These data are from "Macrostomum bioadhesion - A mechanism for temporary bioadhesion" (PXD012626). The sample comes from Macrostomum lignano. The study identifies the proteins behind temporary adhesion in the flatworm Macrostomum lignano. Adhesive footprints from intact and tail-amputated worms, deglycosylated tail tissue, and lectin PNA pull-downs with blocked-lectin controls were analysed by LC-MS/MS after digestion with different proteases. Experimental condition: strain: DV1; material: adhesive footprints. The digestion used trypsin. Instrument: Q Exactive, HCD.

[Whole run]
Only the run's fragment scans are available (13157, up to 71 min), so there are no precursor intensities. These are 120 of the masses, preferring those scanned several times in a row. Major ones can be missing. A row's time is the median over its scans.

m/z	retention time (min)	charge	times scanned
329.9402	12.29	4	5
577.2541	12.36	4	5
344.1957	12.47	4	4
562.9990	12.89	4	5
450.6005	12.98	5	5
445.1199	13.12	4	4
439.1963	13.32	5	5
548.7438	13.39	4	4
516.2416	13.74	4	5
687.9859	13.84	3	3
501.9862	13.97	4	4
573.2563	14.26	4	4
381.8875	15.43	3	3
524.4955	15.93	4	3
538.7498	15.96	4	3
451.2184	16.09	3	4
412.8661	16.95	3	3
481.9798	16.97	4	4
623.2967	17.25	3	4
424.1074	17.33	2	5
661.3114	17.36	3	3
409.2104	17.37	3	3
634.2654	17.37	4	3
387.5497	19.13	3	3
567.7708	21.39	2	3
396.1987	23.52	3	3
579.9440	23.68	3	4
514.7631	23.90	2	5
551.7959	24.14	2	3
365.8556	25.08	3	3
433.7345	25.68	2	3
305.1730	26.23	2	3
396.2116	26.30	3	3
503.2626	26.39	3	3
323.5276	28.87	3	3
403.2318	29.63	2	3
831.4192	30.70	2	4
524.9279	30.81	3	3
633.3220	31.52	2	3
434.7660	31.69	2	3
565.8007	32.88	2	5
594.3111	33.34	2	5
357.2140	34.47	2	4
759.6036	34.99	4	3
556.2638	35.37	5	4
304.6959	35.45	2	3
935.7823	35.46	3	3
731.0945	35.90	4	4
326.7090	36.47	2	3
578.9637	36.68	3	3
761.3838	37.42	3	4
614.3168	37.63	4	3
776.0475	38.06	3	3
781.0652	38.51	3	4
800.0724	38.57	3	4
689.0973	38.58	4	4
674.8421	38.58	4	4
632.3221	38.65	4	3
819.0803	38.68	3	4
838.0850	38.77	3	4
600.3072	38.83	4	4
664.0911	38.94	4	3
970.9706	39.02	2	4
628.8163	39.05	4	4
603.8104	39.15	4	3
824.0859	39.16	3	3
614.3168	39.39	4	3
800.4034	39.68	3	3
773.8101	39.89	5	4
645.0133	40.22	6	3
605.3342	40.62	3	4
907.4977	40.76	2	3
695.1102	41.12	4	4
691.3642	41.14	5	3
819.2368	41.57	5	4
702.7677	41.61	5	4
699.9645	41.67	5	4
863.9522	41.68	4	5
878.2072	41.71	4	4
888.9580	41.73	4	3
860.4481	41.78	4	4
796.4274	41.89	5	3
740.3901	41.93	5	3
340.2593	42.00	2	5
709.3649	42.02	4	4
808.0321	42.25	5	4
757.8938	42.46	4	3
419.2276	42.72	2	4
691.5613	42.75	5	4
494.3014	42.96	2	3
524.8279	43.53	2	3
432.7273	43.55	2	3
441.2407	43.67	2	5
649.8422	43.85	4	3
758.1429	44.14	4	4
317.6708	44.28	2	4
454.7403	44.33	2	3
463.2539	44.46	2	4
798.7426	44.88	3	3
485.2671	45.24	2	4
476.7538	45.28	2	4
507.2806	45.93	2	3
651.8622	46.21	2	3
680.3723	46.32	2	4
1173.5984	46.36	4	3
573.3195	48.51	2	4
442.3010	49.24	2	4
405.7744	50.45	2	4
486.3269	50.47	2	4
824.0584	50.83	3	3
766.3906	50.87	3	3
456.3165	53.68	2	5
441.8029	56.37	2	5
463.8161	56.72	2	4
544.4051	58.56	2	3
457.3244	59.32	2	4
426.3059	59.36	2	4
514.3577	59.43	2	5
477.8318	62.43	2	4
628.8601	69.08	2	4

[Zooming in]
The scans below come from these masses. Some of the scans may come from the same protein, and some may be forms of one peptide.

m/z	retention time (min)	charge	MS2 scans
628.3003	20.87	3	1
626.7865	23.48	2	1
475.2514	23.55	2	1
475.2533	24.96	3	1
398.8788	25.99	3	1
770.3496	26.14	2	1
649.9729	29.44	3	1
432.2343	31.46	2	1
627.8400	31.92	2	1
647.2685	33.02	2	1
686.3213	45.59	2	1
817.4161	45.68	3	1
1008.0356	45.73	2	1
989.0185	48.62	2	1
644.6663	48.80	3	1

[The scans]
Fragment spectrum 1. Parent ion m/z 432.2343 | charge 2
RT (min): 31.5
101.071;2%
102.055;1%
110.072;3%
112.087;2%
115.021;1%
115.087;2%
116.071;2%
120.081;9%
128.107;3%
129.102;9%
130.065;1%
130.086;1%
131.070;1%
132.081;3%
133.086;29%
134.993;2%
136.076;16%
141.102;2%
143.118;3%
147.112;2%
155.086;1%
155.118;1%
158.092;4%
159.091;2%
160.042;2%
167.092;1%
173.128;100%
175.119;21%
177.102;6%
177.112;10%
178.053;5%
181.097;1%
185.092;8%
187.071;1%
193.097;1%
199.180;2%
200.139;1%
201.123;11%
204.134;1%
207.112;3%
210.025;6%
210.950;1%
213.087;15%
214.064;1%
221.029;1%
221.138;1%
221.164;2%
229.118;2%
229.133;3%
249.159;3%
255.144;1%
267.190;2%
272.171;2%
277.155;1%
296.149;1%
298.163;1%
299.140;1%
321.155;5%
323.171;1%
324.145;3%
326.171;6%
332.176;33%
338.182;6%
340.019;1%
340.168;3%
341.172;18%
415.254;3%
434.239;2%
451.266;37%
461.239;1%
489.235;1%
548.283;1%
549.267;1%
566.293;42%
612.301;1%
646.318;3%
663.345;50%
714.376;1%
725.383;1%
Peak identities:
- 175.119: y1 +R
- 338.182: y2 +Y
- 451.266: y3 +L
- 566.293: y4 +D
- 663.345: y5 +P
- 332.176: y5²⁺
- 201.123: b2 +SL
- 158.092: y1-NH3
- 321.155: y2-NH3
- 434.239: y3-NH3
- 548.283: y4-H2O
- 549.267: y4-NH3
- 646.318: y5-NH3
- 323.171: y5-H2O²⁺
- 173.128: a2
- 185.092: internal-PD-CO
- 213.087: internal-PD
- 229.118: internal-DL
- 249.159: internal-LY-CO
- 277.155: internal-LY
- 326.171: internal-LPD
- 489.235: internal-PDLY
- 112.087: immonium R-NH3
- 136.076: immonium Y
Ranking:
1) SLPDLYR, 0.95
Source protein: PKD_channel domain-containing protein (A0A1I8GLP2)

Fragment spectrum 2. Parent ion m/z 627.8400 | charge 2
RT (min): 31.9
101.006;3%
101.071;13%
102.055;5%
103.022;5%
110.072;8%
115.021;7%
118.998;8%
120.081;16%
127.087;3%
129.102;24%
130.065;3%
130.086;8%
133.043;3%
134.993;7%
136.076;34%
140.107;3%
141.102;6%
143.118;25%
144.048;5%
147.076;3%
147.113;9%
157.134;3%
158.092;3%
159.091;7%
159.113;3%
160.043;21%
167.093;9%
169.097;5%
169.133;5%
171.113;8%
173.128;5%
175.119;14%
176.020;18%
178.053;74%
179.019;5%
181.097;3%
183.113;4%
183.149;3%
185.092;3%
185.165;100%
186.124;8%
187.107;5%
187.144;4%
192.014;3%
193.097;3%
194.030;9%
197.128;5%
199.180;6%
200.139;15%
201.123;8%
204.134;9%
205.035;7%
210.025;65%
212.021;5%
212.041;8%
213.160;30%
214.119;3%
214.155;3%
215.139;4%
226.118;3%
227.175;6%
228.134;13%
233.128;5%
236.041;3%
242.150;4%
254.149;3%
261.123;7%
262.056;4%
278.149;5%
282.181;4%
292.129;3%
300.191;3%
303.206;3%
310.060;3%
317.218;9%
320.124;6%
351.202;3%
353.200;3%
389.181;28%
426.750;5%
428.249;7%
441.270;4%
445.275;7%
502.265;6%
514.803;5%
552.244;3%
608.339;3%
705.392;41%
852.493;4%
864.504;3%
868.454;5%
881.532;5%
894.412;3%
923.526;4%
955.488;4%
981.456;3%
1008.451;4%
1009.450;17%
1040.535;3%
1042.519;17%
Peak identities:
- 147.113: y1 +K
- 204.134: y2 +G
- 317.218: y3 +L
- 445.275: y4 +Q
- 608.339: y5 +Y
- 705.392: y6 +P
- 353.200: y6²⁺
- 868.454: y7 +Y
- 955.488: y8 +S
- 1042.519: y9 +S
- 213.160: b2 +LV
- 300.191: b3 +S
- 129.102: y1-H2O
- 130.086: y1-NH3
- 186.124: y2-H2O
- 187.107: y2-NH3
- 428.249: y4-NH3
- 282.181: b3-H2O
- 185.165: a2
- 389.181: internal-PYQ
- 502.265: internal-PYQL
- 552.244: internal-YPYQ
- 101.071: immonium Q
- 136.076: immonium Y
Ranking:
1) LVSSYPYQLGK, 0.99
Source protein: PKD_channel domain-containing protein (A0A1I8GLP2)

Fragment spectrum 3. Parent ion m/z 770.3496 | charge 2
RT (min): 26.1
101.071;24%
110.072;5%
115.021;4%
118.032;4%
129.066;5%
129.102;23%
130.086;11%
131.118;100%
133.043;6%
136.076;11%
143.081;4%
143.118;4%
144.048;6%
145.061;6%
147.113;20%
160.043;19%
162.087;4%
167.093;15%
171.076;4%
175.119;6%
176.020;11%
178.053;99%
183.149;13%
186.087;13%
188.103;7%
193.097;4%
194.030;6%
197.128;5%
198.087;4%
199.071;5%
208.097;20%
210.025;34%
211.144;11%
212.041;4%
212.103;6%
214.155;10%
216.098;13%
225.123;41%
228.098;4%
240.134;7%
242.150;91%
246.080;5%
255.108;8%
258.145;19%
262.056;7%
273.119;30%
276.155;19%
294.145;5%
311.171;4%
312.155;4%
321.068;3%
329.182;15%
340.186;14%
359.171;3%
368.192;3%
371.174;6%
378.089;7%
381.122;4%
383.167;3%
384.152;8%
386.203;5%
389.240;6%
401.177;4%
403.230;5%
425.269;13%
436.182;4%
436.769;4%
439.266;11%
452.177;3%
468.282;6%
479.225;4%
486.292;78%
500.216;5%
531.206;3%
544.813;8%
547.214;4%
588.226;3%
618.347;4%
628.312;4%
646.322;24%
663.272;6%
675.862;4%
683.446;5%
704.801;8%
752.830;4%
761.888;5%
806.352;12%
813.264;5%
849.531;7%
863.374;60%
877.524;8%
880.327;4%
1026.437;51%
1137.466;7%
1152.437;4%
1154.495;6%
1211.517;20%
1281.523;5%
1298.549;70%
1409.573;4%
Peak identities:
- 147.113: y1 +K
- 276.155: y2 +E
- 389.240: y3 +L
- 486.292: y4 +P
- 646.322: y5 +C(+57.02)
- 806.352: y6 +C(+57.02)
- 863.374: y7 +G
- 1026.437: y8 +Y
- 1154.495: y9 +Q
- 1211.517: y10 +G
- 1298.549: y11 +S
- 242.150: b2 +LQ
- 329.182: b3 +S
- 386.203: b4 +G
- 129.102: y1-H2O
- 130.086: y1-NH3
- 258.145: y2-H2O
- 468.282: y4-H2O
- 628.312: y5-H2O
- 1137.466: y9-NH3
- 1281.523: y11-NH3
- 1409.573: y12-NH3
- 704.801: y12-H2O²⁺
- 225.123: b2-NH3
- 311.171: b3-H2O
- 312.155: b3-NH3
- 368.192: b4-H2O
- 214.155: a2
- 145.061: internal-SG
- 183.149: internal-PL-CO
- 186.087: internal-GQ
- 188.103: internal-QS-CO
- 198.087: internal-QS-H2O
- 211.144: internal-PL
- 216.098: internal-QS
- 255.108: internal-QSG-H2O
- 273.119: internal-QSG
- 321.068: internal-C(+57.02)C(+57.02)
- 340.186: internal-PLE
- 371.174: internal-C(+57.02)PL
- 378.089: internal-GC(+57.02)C(+57.02)
- 381.122: internal-YGC(+57.02)
- 401.177: internal-QSGQ
- 436.182: internal-SGQY
- 500.216: internal-C(+57.02)PLE
- 531.206: internal-C(+57.02)C(+57.02)PL
- 101.071: immonium Q
- 133.043: immonium C(cam)
- 136.076: immonium Y
Ranking:
1) LQSGQYGC(+57.02)C(+57.02)PLEK, 0.99
Source protein: Granulin b (A0A1I8JF82)

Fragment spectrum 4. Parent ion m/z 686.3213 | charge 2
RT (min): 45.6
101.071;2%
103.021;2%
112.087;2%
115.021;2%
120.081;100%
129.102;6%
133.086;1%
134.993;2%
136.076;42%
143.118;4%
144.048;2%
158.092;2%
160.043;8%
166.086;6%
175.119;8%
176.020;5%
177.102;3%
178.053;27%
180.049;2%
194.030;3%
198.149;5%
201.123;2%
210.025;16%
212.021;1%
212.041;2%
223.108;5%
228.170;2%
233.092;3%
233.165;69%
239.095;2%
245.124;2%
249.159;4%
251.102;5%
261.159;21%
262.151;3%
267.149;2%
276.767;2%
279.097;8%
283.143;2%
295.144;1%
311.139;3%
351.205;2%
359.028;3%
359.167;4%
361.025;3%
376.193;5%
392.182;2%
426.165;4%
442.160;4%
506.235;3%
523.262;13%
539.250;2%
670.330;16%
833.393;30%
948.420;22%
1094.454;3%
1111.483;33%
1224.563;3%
Peak identities:
- 175.119: y1 +R
- 262.151: y2 +S
- 376.193: y3 +N
- 523.262: y4 +F
- 670.330: y5 +F
- 833.393: y6 +Y
- 948.420: y7 +D
- 1111.483: y8 +Y
- 1224.563: y9 +L
- 261.159: b2 +FL
- 539.250: b4 +YD
- 158.092: y1-NH3
- 245.124: y2-NH3
- 359.167: y3-NH3
- 506.235: y4-NH3
- 1094.454: y8-NH3
- 233.165: a2
- 251.102: internal-YD-CO
- 267.149: internal-FF-CO
- 279.097: internal-YD
- 283.143: internal-YF-CO
- 295.144: internal-FF
- 311.139: internal-YF
- 392.182: internal-LYD
- 426.165: internal-DYF
- 442.160: internal-YDY
- 112.087: immonium R-NH3
- 120.081: immonium F
- 136.076: immonium Y
Ranking:
1) FLYDYFFNSR, 0.99
Source protein: Cubilin (A0A1I8IDT4)

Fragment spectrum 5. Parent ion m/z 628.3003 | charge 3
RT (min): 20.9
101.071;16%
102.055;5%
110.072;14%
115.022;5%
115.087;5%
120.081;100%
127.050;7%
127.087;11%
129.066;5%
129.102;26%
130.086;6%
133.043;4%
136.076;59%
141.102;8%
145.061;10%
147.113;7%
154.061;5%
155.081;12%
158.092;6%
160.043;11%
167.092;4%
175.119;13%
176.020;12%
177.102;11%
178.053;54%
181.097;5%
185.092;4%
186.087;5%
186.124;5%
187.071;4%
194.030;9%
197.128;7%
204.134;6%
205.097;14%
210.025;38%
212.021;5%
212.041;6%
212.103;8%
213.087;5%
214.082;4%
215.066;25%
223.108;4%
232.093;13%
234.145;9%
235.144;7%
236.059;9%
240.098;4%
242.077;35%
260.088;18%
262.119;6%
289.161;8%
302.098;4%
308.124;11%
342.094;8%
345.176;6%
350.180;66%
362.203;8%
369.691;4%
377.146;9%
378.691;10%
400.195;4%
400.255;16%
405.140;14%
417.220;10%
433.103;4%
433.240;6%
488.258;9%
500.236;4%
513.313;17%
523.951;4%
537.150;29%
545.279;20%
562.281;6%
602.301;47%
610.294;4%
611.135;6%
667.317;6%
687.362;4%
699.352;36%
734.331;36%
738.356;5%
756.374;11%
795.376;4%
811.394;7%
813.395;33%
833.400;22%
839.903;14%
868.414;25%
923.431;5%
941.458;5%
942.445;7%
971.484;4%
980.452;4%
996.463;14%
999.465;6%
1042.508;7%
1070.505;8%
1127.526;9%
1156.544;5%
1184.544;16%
Peak identities:
- 175.119: y1 +R
- 289.161: y3 +GG
- 417.220: y4 +Q
- 488.258: y5 +A
- 545.279: y6 +G
- 756.374: y9 +GPG
- 378.691: y9²⁺
- 813.395: y10 +G
- 941.458: y12 +GA
- 811.394: y18²⁺
- 839.903: y19²⁺ +G
- 868.414: y20²⁺ +G
- 205.097: b2 +FG
- 262.119: b3 +G
- 602.301: b6 +PSR
- 699.352: b7 +P
- 350.180: b7²⁺
- 942.445: b9 +DQ
- 999.465: b10 +G
- 500.236: b10²⁺
- 1070.505: b11 +A
- 1127.526: b12 +G
- 1184.544: b13 +G
- 158.092: y1-NH3
- 400.195: y4-NH3
- 177.102: a2
- 1042.508: a11
- 1156.544: a13
- 186.087: internal-GAG
- 212.103: internal-GGP
- 101.071: immonium Q
- 120.081: immonium F
Ranking:
1) FGGPSRPDQGAGGPGGAQGGR, 0.99
Source protein: Small ribosomal subunit protein eS26 (A0A1I8G8A1)

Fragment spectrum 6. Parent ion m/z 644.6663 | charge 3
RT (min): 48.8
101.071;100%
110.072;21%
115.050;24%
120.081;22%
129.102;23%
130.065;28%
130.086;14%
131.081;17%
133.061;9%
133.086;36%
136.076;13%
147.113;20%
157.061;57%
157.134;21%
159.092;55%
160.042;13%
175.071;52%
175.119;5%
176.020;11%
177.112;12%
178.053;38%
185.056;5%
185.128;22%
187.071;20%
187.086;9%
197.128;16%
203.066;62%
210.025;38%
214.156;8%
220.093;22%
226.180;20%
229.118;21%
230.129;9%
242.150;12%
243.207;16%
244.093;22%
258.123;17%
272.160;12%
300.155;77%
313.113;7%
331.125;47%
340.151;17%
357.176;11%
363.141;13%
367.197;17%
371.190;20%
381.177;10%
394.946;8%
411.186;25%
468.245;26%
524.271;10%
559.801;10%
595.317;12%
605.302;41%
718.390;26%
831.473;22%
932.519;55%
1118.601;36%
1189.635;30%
Peak identities:
- 147.113: y1 +K
- 367.197: y3 +GY
- 468.245: y4 +T
- 605.302: y5 +H
- 718.390: y6 +L
- 831.473: y7 +L
- 932.519: y8 +T
- 1118.601: y9 +W
- 559.801: y9²⁺
- 1189.635: y10 +A
- 595.317: y10²⁺
- 203.066: b2 +SD
- 331.125: b3 +Q
- 129.102: y1-H2O
- 130.086: y1-NH3
- 185.056: b2-H2O
- 313.113: b3-H2O
- 175.071: a2
- 300.155: internal-LDA
- 357.176: internal-DQL
- 371.190: internal-DALA
- 101.071: immonium Q
- 110.072: immonium H
- 136.076: immonium Y
- 159.092: immonium W
Ranking:
1) SDQLDALAWTLLHTGYK, 0.99
Source protein: PKD_channel domain-containing protein (A0A1I8GLP2)

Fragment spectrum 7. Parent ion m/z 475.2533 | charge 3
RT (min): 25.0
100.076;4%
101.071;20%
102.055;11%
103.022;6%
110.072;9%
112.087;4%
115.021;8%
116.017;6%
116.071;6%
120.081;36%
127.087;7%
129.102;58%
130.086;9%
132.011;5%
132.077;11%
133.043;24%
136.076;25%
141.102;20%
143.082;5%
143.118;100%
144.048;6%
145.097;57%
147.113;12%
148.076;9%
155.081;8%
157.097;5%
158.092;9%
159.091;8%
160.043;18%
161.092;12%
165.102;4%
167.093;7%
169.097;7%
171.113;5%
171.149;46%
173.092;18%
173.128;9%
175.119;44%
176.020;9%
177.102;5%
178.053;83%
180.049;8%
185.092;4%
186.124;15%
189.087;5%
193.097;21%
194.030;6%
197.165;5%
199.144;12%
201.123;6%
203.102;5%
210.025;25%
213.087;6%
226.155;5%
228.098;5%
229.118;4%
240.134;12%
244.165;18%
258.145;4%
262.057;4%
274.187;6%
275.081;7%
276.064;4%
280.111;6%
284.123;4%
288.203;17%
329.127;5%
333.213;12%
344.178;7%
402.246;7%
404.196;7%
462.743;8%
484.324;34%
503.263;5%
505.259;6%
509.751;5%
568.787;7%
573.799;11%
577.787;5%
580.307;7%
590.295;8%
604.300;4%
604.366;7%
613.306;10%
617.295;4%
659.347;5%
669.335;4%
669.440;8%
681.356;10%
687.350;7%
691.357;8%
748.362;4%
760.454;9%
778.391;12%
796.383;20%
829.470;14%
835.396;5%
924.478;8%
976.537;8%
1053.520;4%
Peak identities:
- 175.119: y1 +R
- 288.203: y2 +L
- 580.307: y4 +YE
- 681.356: y5 +T
- 796.383: y6 +D
- 924.478: y7 +K
- 462.743: y7²⁺
- 1053.520: y8 +E
- 577.787: y9²⁺ +T
- 613.306: y10²⁺ +A
- 199.144: b2 +VV
- 158.092: y1-NH3
- 604.300: y10-H2O²⁺
- 171.149: a2
- 102.055: immonium E
- 112.087: immonium R-NH3
- 136.076: immonium Y
Ranking:
1) VVATEKDTYELR, 0.99
Source protein: Large ribosomal subunit protein eL22 (BOX15_Mlig002252g2, A0A267DFX9)

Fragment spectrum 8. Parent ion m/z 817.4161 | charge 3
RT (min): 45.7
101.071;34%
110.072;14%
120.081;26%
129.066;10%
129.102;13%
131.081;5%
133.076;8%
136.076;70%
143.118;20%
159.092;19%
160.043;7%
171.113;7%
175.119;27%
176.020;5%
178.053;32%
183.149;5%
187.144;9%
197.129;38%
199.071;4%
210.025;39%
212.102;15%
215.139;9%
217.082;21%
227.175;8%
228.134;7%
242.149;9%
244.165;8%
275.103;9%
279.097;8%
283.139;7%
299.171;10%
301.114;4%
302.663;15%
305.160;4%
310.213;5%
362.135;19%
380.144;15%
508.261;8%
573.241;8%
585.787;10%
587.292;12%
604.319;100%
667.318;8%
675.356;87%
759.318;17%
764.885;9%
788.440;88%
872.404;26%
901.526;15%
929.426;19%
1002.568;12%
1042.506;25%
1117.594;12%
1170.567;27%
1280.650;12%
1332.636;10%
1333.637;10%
Peak identities:
- 175.119: y1 +R
- 604.319: y5
- 302.663: y5²⁺
- 675.356: y6 +A
- 788.440: y7 +L
- 901.526: y8 +L
- 1002.568: y9 +T
- 1117.594: y10 +D
- 1280.650: y11 +Y
- 129.066: b2 +AG
- 573.241: b6
- 759.318: b7 +W
- 872.404: b8 +I
- 929.426: b9 +G
- 1042.506: b10 +L
- 1170.567: b11 +Q
- 585.787: b11²⁺
- 1333.637: b12 +Y
- 667.318: b12²⁺
- 305.160: y2-NH3
- 587.292: y5-NH3
- 101.071: a2
- 143.118: internal-IG-CO
- 171.113: internal-IG
- 187.144: internal-TL-CO
- 197.129: internal-TL-H2O
- 199.071: internal-DT-H2O
- 212.102: internal-PN
- 215.139: internal-TL
- 217.082: internal-DT
- 227.175: internal-LL
- 242.149: internal-LQ
- 279.097: internal-YD
- 283.139: internal-APN
- 299.171: internal-GLQ
- 362.135: internal-YDT-H2O
- 380.144: internal-YDT
- 110.072: immonium H
- 120.081: immonium F
- 136.076: immonium Y
- 159.092: immonium W
Ranking:
1) AGSGYHWIGLQYDTLLAPNAFR, 0.99
Source protein: Cubilin (A0A1I8IDT4)

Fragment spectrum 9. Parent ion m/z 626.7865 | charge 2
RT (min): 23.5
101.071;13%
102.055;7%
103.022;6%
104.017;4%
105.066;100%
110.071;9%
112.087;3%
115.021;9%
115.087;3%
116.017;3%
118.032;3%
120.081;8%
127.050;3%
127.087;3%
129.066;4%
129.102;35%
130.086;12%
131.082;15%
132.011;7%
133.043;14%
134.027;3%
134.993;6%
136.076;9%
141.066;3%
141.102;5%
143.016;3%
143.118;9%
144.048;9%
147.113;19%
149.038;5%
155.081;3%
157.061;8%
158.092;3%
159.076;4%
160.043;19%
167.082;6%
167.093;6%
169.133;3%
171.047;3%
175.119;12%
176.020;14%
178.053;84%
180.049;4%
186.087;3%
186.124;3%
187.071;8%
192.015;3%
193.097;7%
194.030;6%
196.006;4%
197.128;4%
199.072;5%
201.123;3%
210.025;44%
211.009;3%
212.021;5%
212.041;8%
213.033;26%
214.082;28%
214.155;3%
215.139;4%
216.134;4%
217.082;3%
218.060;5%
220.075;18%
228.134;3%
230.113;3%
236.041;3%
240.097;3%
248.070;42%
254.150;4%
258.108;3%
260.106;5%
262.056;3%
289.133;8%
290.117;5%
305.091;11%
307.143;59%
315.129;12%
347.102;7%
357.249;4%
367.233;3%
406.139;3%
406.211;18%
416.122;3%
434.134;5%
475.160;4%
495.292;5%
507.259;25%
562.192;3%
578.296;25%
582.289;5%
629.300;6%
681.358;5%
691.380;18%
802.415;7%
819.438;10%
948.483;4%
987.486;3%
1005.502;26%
Peak identities:
- 147.113: y1 +K
- 307.143: y2 +C(+57.02)
- 406.211: y3 +V
- 507.259: y4 +T
- 578.296: y5 +A
- 691.380: y6 +L
- 819.438: y7 +Q
- 948.483: y8 +E
- 1005.502: y9 +G
- 248.070: b2 +SC(+57.02)
- 305.091: b3 +G
- 434.134: b4 +E
- 562.192: b5 +Q
- 129.102: y1-H2O
- 130.086: y1-NH3
- 289.133: y2-H2O
- 290.117: y2-NH3
- 802.415: y7-NH3
- 987.486: y9-H2O
- 416.122: b4-H2O
- 220.075: a2
- 406.139: a4
- 315.129: internal-GEQ
- 347.102: internal-C(+57.02)GE
- 475.160: internal-C(+57.02)GEQ
- 101.071: immonium Q
- 102.055: immonium E
- 133.043: immonium C(cam)
Ranking:
1) SC(+57.02)GEQLATVC(+57.02)K, 0.99
Source protein: Cubilin (A0A1I8IDT4)

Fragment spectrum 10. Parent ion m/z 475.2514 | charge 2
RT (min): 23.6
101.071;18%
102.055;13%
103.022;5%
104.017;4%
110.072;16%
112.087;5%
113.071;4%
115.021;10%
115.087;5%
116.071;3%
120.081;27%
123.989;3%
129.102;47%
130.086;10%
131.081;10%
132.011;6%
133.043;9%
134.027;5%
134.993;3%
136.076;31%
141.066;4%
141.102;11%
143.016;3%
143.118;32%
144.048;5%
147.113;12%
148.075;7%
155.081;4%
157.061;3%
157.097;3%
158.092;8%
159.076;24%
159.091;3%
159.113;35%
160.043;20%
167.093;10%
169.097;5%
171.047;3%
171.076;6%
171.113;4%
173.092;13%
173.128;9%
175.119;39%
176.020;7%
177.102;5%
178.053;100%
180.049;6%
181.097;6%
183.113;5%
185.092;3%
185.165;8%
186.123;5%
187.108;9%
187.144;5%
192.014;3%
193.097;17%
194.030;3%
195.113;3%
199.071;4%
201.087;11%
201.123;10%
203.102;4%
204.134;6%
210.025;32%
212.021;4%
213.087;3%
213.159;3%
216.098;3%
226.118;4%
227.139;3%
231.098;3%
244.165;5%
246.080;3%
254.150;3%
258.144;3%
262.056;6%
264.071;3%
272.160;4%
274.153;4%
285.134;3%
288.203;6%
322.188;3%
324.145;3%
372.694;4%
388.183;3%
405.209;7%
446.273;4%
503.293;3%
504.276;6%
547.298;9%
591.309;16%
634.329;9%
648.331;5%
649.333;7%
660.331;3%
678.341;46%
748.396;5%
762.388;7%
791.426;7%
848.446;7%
Peak identities:
- 175.119: y1 +R
- 405.209: y3 +TE
- 504.276: y4 +V
- 591.309: y5 +S
- 678.341: y6 +S
- 791.426: y7 +L
- 848.446: y8 +G
- 159.076: b2 +TG
- 272.160: b3 +L
- 158.092: y1-NH3
- 388.183: y3-NH3
- 660.331: y6-H2O
- 141.066: b2-H2O
- 254.150: b3-H2O
- 131.081: a2
- 244.165: a3
- 102.055: immonium E
- 112.087: immonium R-NH3
Ranking:
1) TGLSSVTER, 0.99
Source protein: ATP synthase subunit b (A0A1I8IAH4)

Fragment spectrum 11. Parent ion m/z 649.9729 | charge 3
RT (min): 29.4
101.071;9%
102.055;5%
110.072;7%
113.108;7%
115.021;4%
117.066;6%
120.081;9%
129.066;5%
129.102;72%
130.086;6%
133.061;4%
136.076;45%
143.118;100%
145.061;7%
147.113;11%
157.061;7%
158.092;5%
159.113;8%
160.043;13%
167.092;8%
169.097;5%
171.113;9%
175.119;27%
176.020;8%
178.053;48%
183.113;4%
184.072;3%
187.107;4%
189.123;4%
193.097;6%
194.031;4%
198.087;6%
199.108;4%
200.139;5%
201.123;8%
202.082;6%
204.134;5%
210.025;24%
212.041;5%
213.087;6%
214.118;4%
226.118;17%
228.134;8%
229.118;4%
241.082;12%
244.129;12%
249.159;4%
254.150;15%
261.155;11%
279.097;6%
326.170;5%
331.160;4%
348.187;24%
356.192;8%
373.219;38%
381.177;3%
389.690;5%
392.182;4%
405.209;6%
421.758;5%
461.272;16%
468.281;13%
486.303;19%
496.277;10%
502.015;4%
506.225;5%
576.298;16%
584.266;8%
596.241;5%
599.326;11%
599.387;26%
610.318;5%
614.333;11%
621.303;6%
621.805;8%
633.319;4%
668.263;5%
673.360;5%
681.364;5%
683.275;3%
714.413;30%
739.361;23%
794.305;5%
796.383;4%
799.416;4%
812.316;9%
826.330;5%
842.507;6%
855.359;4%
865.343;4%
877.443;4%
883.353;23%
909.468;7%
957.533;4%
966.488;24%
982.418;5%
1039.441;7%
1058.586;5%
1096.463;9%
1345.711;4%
Peak identities:
- 147.113: y1 +K
- 261.155: y2 +N
- 348.187: y3 +S
- 461.272: y4 +I
- 576.298: y5 +D
- 739.361: y6 +Y
- 909.468: y8 +GL
- 966.488: y9 +G
- 633.319: y12²⁺ +EAV
- 202.082: b2 +(+57.02)-GS
- 596.241: b6
- 683.275: b7 +S
- 812.316: b8 +E
- 883.353: b9 +A
- 982.418: b10 +V
- 1039.441: b11 +G
- 1096.463: b12 +G
- 129.102: y1-H2O
- 130.086: y1-NH3
- 244.129: y2-NH3
- 331.160: y3-NH3
- 184.072: b2-H2O
- 794.305: b8-H2O
- 865.343: b9-H2O
- 855.359: a9
- 214.118: internal-VGG
- 228.134: internal-AVG
- 392.182: internal-LYD
- 102.055: immonium E
- 110.072: immonium H
- 136.076: immonium Y
Ranking:
1) (+57.02)-GSAGEHSEAVGGLYDISNK, 0.35
2) GSAGEH(+57.02)SEAVGGLYDISNK, 0.35
3) something unlisted, 0.30
These differ only in where the modification sits.
Source protein: Arginine kinase (A0A1I8I065), if the peptide is right

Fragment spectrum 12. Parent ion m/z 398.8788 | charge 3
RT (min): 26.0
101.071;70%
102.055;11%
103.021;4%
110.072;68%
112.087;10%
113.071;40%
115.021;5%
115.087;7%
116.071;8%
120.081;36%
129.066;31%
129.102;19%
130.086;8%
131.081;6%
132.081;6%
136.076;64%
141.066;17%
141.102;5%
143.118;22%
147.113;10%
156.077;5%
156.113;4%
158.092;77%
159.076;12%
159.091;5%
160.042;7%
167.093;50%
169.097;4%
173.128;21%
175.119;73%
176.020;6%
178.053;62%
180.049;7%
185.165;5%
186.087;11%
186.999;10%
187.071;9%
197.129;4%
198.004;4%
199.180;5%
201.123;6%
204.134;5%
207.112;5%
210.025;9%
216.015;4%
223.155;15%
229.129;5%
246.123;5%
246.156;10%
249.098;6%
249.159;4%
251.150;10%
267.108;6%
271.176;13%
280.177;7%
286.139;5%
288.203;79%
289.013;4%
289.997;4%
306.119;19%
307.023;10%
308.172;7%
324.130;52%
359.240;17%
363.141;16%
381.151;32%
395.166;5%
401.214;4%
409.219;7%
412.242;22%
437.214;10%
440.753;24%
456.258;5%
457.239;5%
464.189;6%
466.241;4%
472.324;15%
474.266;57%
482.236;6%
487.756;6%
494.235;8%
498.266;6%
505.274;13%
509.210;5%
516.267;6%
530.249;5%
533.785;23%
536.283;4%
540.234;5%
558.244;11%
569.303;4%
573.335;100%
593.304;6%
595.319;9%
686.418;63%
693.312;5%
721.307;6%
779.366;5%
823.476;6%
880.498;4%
Peak identities:
- 175.119: y1 +R
- 288.203: y2 +L
- 474.266: y4 +GE
- 573.335: y5 +V
- 686.418: y6 +I
- 880.498: y7 +H(+57.02)
- 440.753: y7²⁺
- 505.274: y8²⁺ +E
- 533.785: y9²⁺ +G
- 569.303: y10²⁺ +A
- 129.066: b2 +GA
- 186.087: b3 +G
- 509.210: b5 +EH(+57.02)
- 271.176: y2-NH3
- 456.258: y4-H2O
- 457.239: y4-NH3
- 101.071: a2
- 158.092: a3
- 159.076: internal-GE-CO
- 187.071: internal-GE
- 280.177: internal-H(+57.02)I-CO
- 286.139: internal-VGE
- 306.119: internal-EH(+57.02)-H2O
- 308.172: internal-H(+57.02)I
- 324.130: internal-EH(+57.02)
- 363.141: internal-GEH(+57.02)-H2O
- 381.151: internal-GEH(+57.02)
- 437.214: internal-EH(+57.02)I
- 494.235: internal-GEH(+57.02)I
- 536.283: internal-EH(+57.02)IV
- 102.055: immonium E
- 110.072: immonium H
- 112.087: immonium R-NH3
Ranking:
1) GAGEH(+57.02)IVGELR, 0.55
2) GAGE(+57.02)HIVGELR, 0.20
3) something unlisted, 0.25
These differ only in where the modification sits.
Source protein: Cubilin (A0A1I8IDT4), if the peptide is right

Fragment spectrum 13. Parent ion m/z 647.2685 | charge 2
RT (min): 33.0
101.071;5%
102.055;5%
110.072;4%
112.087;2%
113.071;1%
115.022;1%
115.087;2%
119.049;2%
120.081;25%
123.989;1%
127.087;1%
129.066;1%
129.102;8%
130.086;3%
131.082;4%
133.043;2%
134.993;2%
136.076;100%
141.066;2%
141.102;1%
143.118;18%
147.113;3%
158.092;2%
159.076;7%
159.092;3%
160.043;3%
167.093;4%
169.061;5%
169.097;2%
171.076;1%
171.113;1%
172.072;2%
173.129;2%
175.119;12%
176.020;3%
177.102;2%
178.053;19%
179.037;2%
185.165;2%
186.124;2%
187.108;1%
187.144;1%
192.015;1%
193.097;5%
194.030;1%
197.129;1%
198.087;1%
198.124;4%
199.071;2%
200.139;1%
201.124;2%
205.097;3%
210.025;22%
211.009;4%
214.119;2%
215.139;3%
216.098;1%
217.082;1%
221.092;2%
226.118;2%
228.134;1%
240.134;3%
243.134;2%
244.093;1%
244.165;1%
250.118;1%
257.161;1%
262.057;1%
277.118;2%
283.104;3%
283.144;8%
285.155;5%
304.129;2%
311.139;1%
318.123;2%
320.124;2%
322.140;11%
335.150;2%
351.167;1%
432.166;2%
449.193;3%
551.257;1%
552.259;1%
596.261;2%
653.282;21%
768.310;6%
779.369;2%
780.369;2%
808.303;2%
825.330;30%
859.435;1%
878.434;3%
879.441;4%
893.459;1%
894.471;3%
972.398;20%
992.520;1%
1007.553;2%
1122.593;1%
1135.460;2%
Peak identities:
- 175.119: y1 +R
- 335.150: y2 +C(+57.02)
- 449.193: y3 +N
- 596.261: y4 +F
- 653.282: y5 +G
- 768.310: y6 +D
- 825.330: y7 +G
- 972.398: y8 +F
- 1135.460: y9 +Y
- 159.076: b2 +TG
- 322.140: b3 +Y
- 158.092: y1-NH3
- 318.123: y2-NH3
- 432.166: y3-NH3
- 808.303: y7-NH3
- 141.066: b2-H2O
- 304.129: b3-H2O
- 131.082: a2
- 177.102: internal-FG-CO
- 193.097: internal-GY-CO
- 205.097: internal-FG
- 221.092: internal-GY
- 283.144: internal-YF-CO
- 311.139: internal-YF
- 320.124: internal-FGD
- 112.087: immonium R-NH3
- 120.081: immonium F
- 133.043: immonium C(cam)
- 136.076: immonium Y
Ranking:
1) TGYFGDGFNC(+57.02)R, 0.99
Source protein: a variant or close relative of Cubilin (A0A1I8IDT4)

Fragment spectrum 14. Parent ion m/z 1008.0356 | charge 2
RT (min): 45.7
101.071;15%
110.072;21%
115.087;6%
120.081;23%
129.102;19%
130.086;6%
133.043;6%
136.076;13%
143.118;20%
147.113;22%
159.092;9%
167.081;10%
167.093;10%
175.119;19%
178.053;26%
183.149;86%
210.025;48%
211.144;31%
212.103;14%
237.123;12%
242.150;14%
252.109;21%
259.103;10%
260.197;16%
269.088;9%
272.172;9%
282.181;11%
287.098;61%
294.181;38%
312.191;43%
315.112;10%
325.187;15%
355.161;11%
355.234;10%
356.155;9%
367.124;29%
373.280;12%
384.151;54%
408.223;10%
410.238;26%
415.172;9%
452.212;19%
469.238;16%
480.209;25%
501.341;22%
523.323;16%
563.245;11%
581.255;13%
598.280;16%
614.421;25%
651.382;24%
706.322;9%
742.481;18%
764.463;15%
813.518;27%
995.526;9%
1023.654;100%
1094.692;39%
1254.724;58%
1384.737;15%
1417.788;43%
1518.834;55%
Peak identities:
- 147.113: y1 +K
- 260.197: y2 +L
- 373.280: y3 +L
- 501.341: y4 +Q
- 614.421: y5 +L
- 742.481: y6 +Q
- 813.518: y7 +A
- 1023.654: y9 +PL
- 1094.692: y10 +A
- 1254.724: y11 +C(+57.02)
- 1417.788: y12 +Y
- 1518.834: y13 +T
- 287.098: b3 +GDN
- 384.151: b4 +P
- 598.280: b6 +IT
- 129.102: y1-H2O
- 130.086: y1-NH3
- 269.088: b3-H2O
- 367.124: b4-NH3
- 480.209: b5-NH3
- 581.255: b6-NH3
- 259.103: a3
- 356.155: a4
- 183.149: internal-PI-CO
- 211.144: internal-PI
- 212.103: internal-NP
- 242.150: internal-QL
- 282.181: internal-APL
- 294.181: internal-PIT-H2O
- 312.191: internal-PIT
- 325.187: internal-NPI
- 355.234: internal-LQL
- 410.238: internal-PLAQ
- 523.323: internal-PLAQL
- 651.382: internal-PLAQLQ
- 706.322: internal-PITYC(+57.02)A
- 101.071: immonium Q
- 133.043: immonium C(cam)
- 136.076: immonium Y
Ranking:
1) GDNPITYC(+57.02)APLAQLQLLK, 0.99
Source protein: Cubilin (A0A1I8IDT4)

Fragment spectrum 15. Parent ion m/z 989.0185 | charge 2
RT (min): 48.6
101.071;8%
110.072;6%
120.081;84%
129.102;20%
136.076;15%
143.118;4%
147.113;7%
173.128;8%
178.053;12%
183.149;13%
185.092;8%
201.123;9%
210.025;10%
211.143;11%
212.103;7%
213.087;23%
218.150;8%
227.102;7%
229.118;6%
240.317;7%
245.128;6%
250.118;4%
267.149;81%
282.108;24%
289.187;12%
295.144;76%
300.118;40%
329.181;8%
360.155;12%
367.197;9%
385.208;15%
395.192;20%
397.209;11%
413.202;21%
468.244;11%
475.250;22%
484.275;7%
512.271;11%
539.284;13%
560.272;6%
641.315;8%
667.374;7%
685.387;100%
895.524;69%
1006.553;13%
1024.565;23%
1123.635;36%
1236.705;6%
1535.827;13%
Peak identities:
- 147.113: y1 +K
- 218.150: y2 +A
- 289.187: y3 +A
- 475.250: y5 +GE
- 685.387: y7 +PI
- 895.524: y9 +PI
- 1024.565: y10 +E
- 1123.635: y11 +V
- 1535.827: y15
- 295.144: b2 +FF
- 129.102: y1-H2O
- 201.123: y2-NH3
- 667.374: y7-H2O
- 1006.553: y10-H2O
- 267.149: a2
- 183.149: internal-PI-CO
- 185.092: internal-PD-CO
- 211.143: internal-PI
- 213.087: internal-PD
- 227.102: internal-EP
- 229.118: internal-VE
- 245.128: internal-FP
- 282.108: internal-PDS-H2O
- 300.118: internal-PDS
- 360.155: internal-FPD
- 397.209: internal-PIGE
- 413.202: internal-PDSI
- 468.244: internal-PIGEA
- 512.271: internal-PDSIV
- 539.284: internal-PIGEAA
- 641.315: internal-PDSIVE
- 120.081: immonium F
Ranking:
1) FFFPDSIVEPIPIGEAAK, 0.99
Source protein: Nucleoside diphosphate kinase homolog 5 (A0A1I8G3I3)

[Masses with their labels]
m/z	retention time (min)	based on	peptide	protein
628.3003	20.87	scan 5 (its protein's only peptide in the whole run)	FGGPSRPDQGAGGPGGAQGGR	Small ribosomal subunit protein eS26 (A0A1I8G8A1) (rests on one peptide)
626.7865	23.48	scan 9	SC(+57.02)GEQLATVC(+57.02)K	Cubilin (A0A1I8IDT4)
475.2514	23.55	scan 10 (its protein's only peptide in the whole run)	TGLSSVTER	ATP synthase subunit b (A0A1I8IAH4) (rests on one peptide)
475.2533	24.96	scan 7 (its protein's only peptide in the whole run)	VVATEKDTYELR	Large ribosomal subunit protein eL22 (A0A267DFX9) (rests on one peptide)
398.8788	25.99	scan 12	GAGEH(+57.02)IVGELR (uncertain)	Cubilin (A0A1I8IDT4), if the peptide is right
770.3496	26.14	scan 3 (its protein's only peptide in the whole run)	LQSGQYGC(+57.02)C(+57.02)PLEK	Granulin b (A0A1I8JF82) (rests on one peptide)
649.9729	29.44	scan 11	(+57.02)-GSAGEHSEAVGGLYDISNK (only a guess)	Arginine kinase (A0A1I8I065), if the peptide is right
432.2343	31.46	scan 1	SLPDLYR	PKD_channel domain-containing protein (A0A1I8GLP2)
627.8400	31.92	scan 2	LVSSYPYQLGK	PKD_channel domain-containing protein (A0A1I8GLP2)
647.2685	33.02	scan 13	TGYFGDGFNC(+57.02)R	a variant or close relative of Cubilin (A0A1I8IDT4)
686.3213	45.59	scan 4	FLYDYFFNSR	Cubilin (A0A1I8IDT4)
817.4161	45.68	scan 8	AGSGYHWIGLQYDTLLAPNAFR	Cubilin (A0A1I8IDT4)
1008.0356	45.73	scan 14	GDNPITYC(+57.02)APLAQLQLLK	Cubilin (A0A1I8IDT4)
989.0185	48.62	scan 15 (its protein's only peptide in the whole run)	FFFPDSIVEPIPIGEAAK	Nucleoside diphosphate kinase homolog 5 (A0A1I8G3I3) (rests on one peptide)
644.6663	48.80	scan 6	SDQLDALAWTLLHTGYK	PKD_channel domain-containing protein (A0A1I8GLP2)

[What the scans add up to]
- Scans 1, 2 and 6: 3 peptides of PKD_channel domain-containing protein (A0A1I8GLP2). These scans cover residues 1288-1294, 1349-1359 and 1497-1513 of its 1631 residues.
- Scans 4, 8, 9, 13 and 14: 5 peptides of Cubilin (A0A1I8IDT4) or of its close relatives. Scan 12 may belong here too.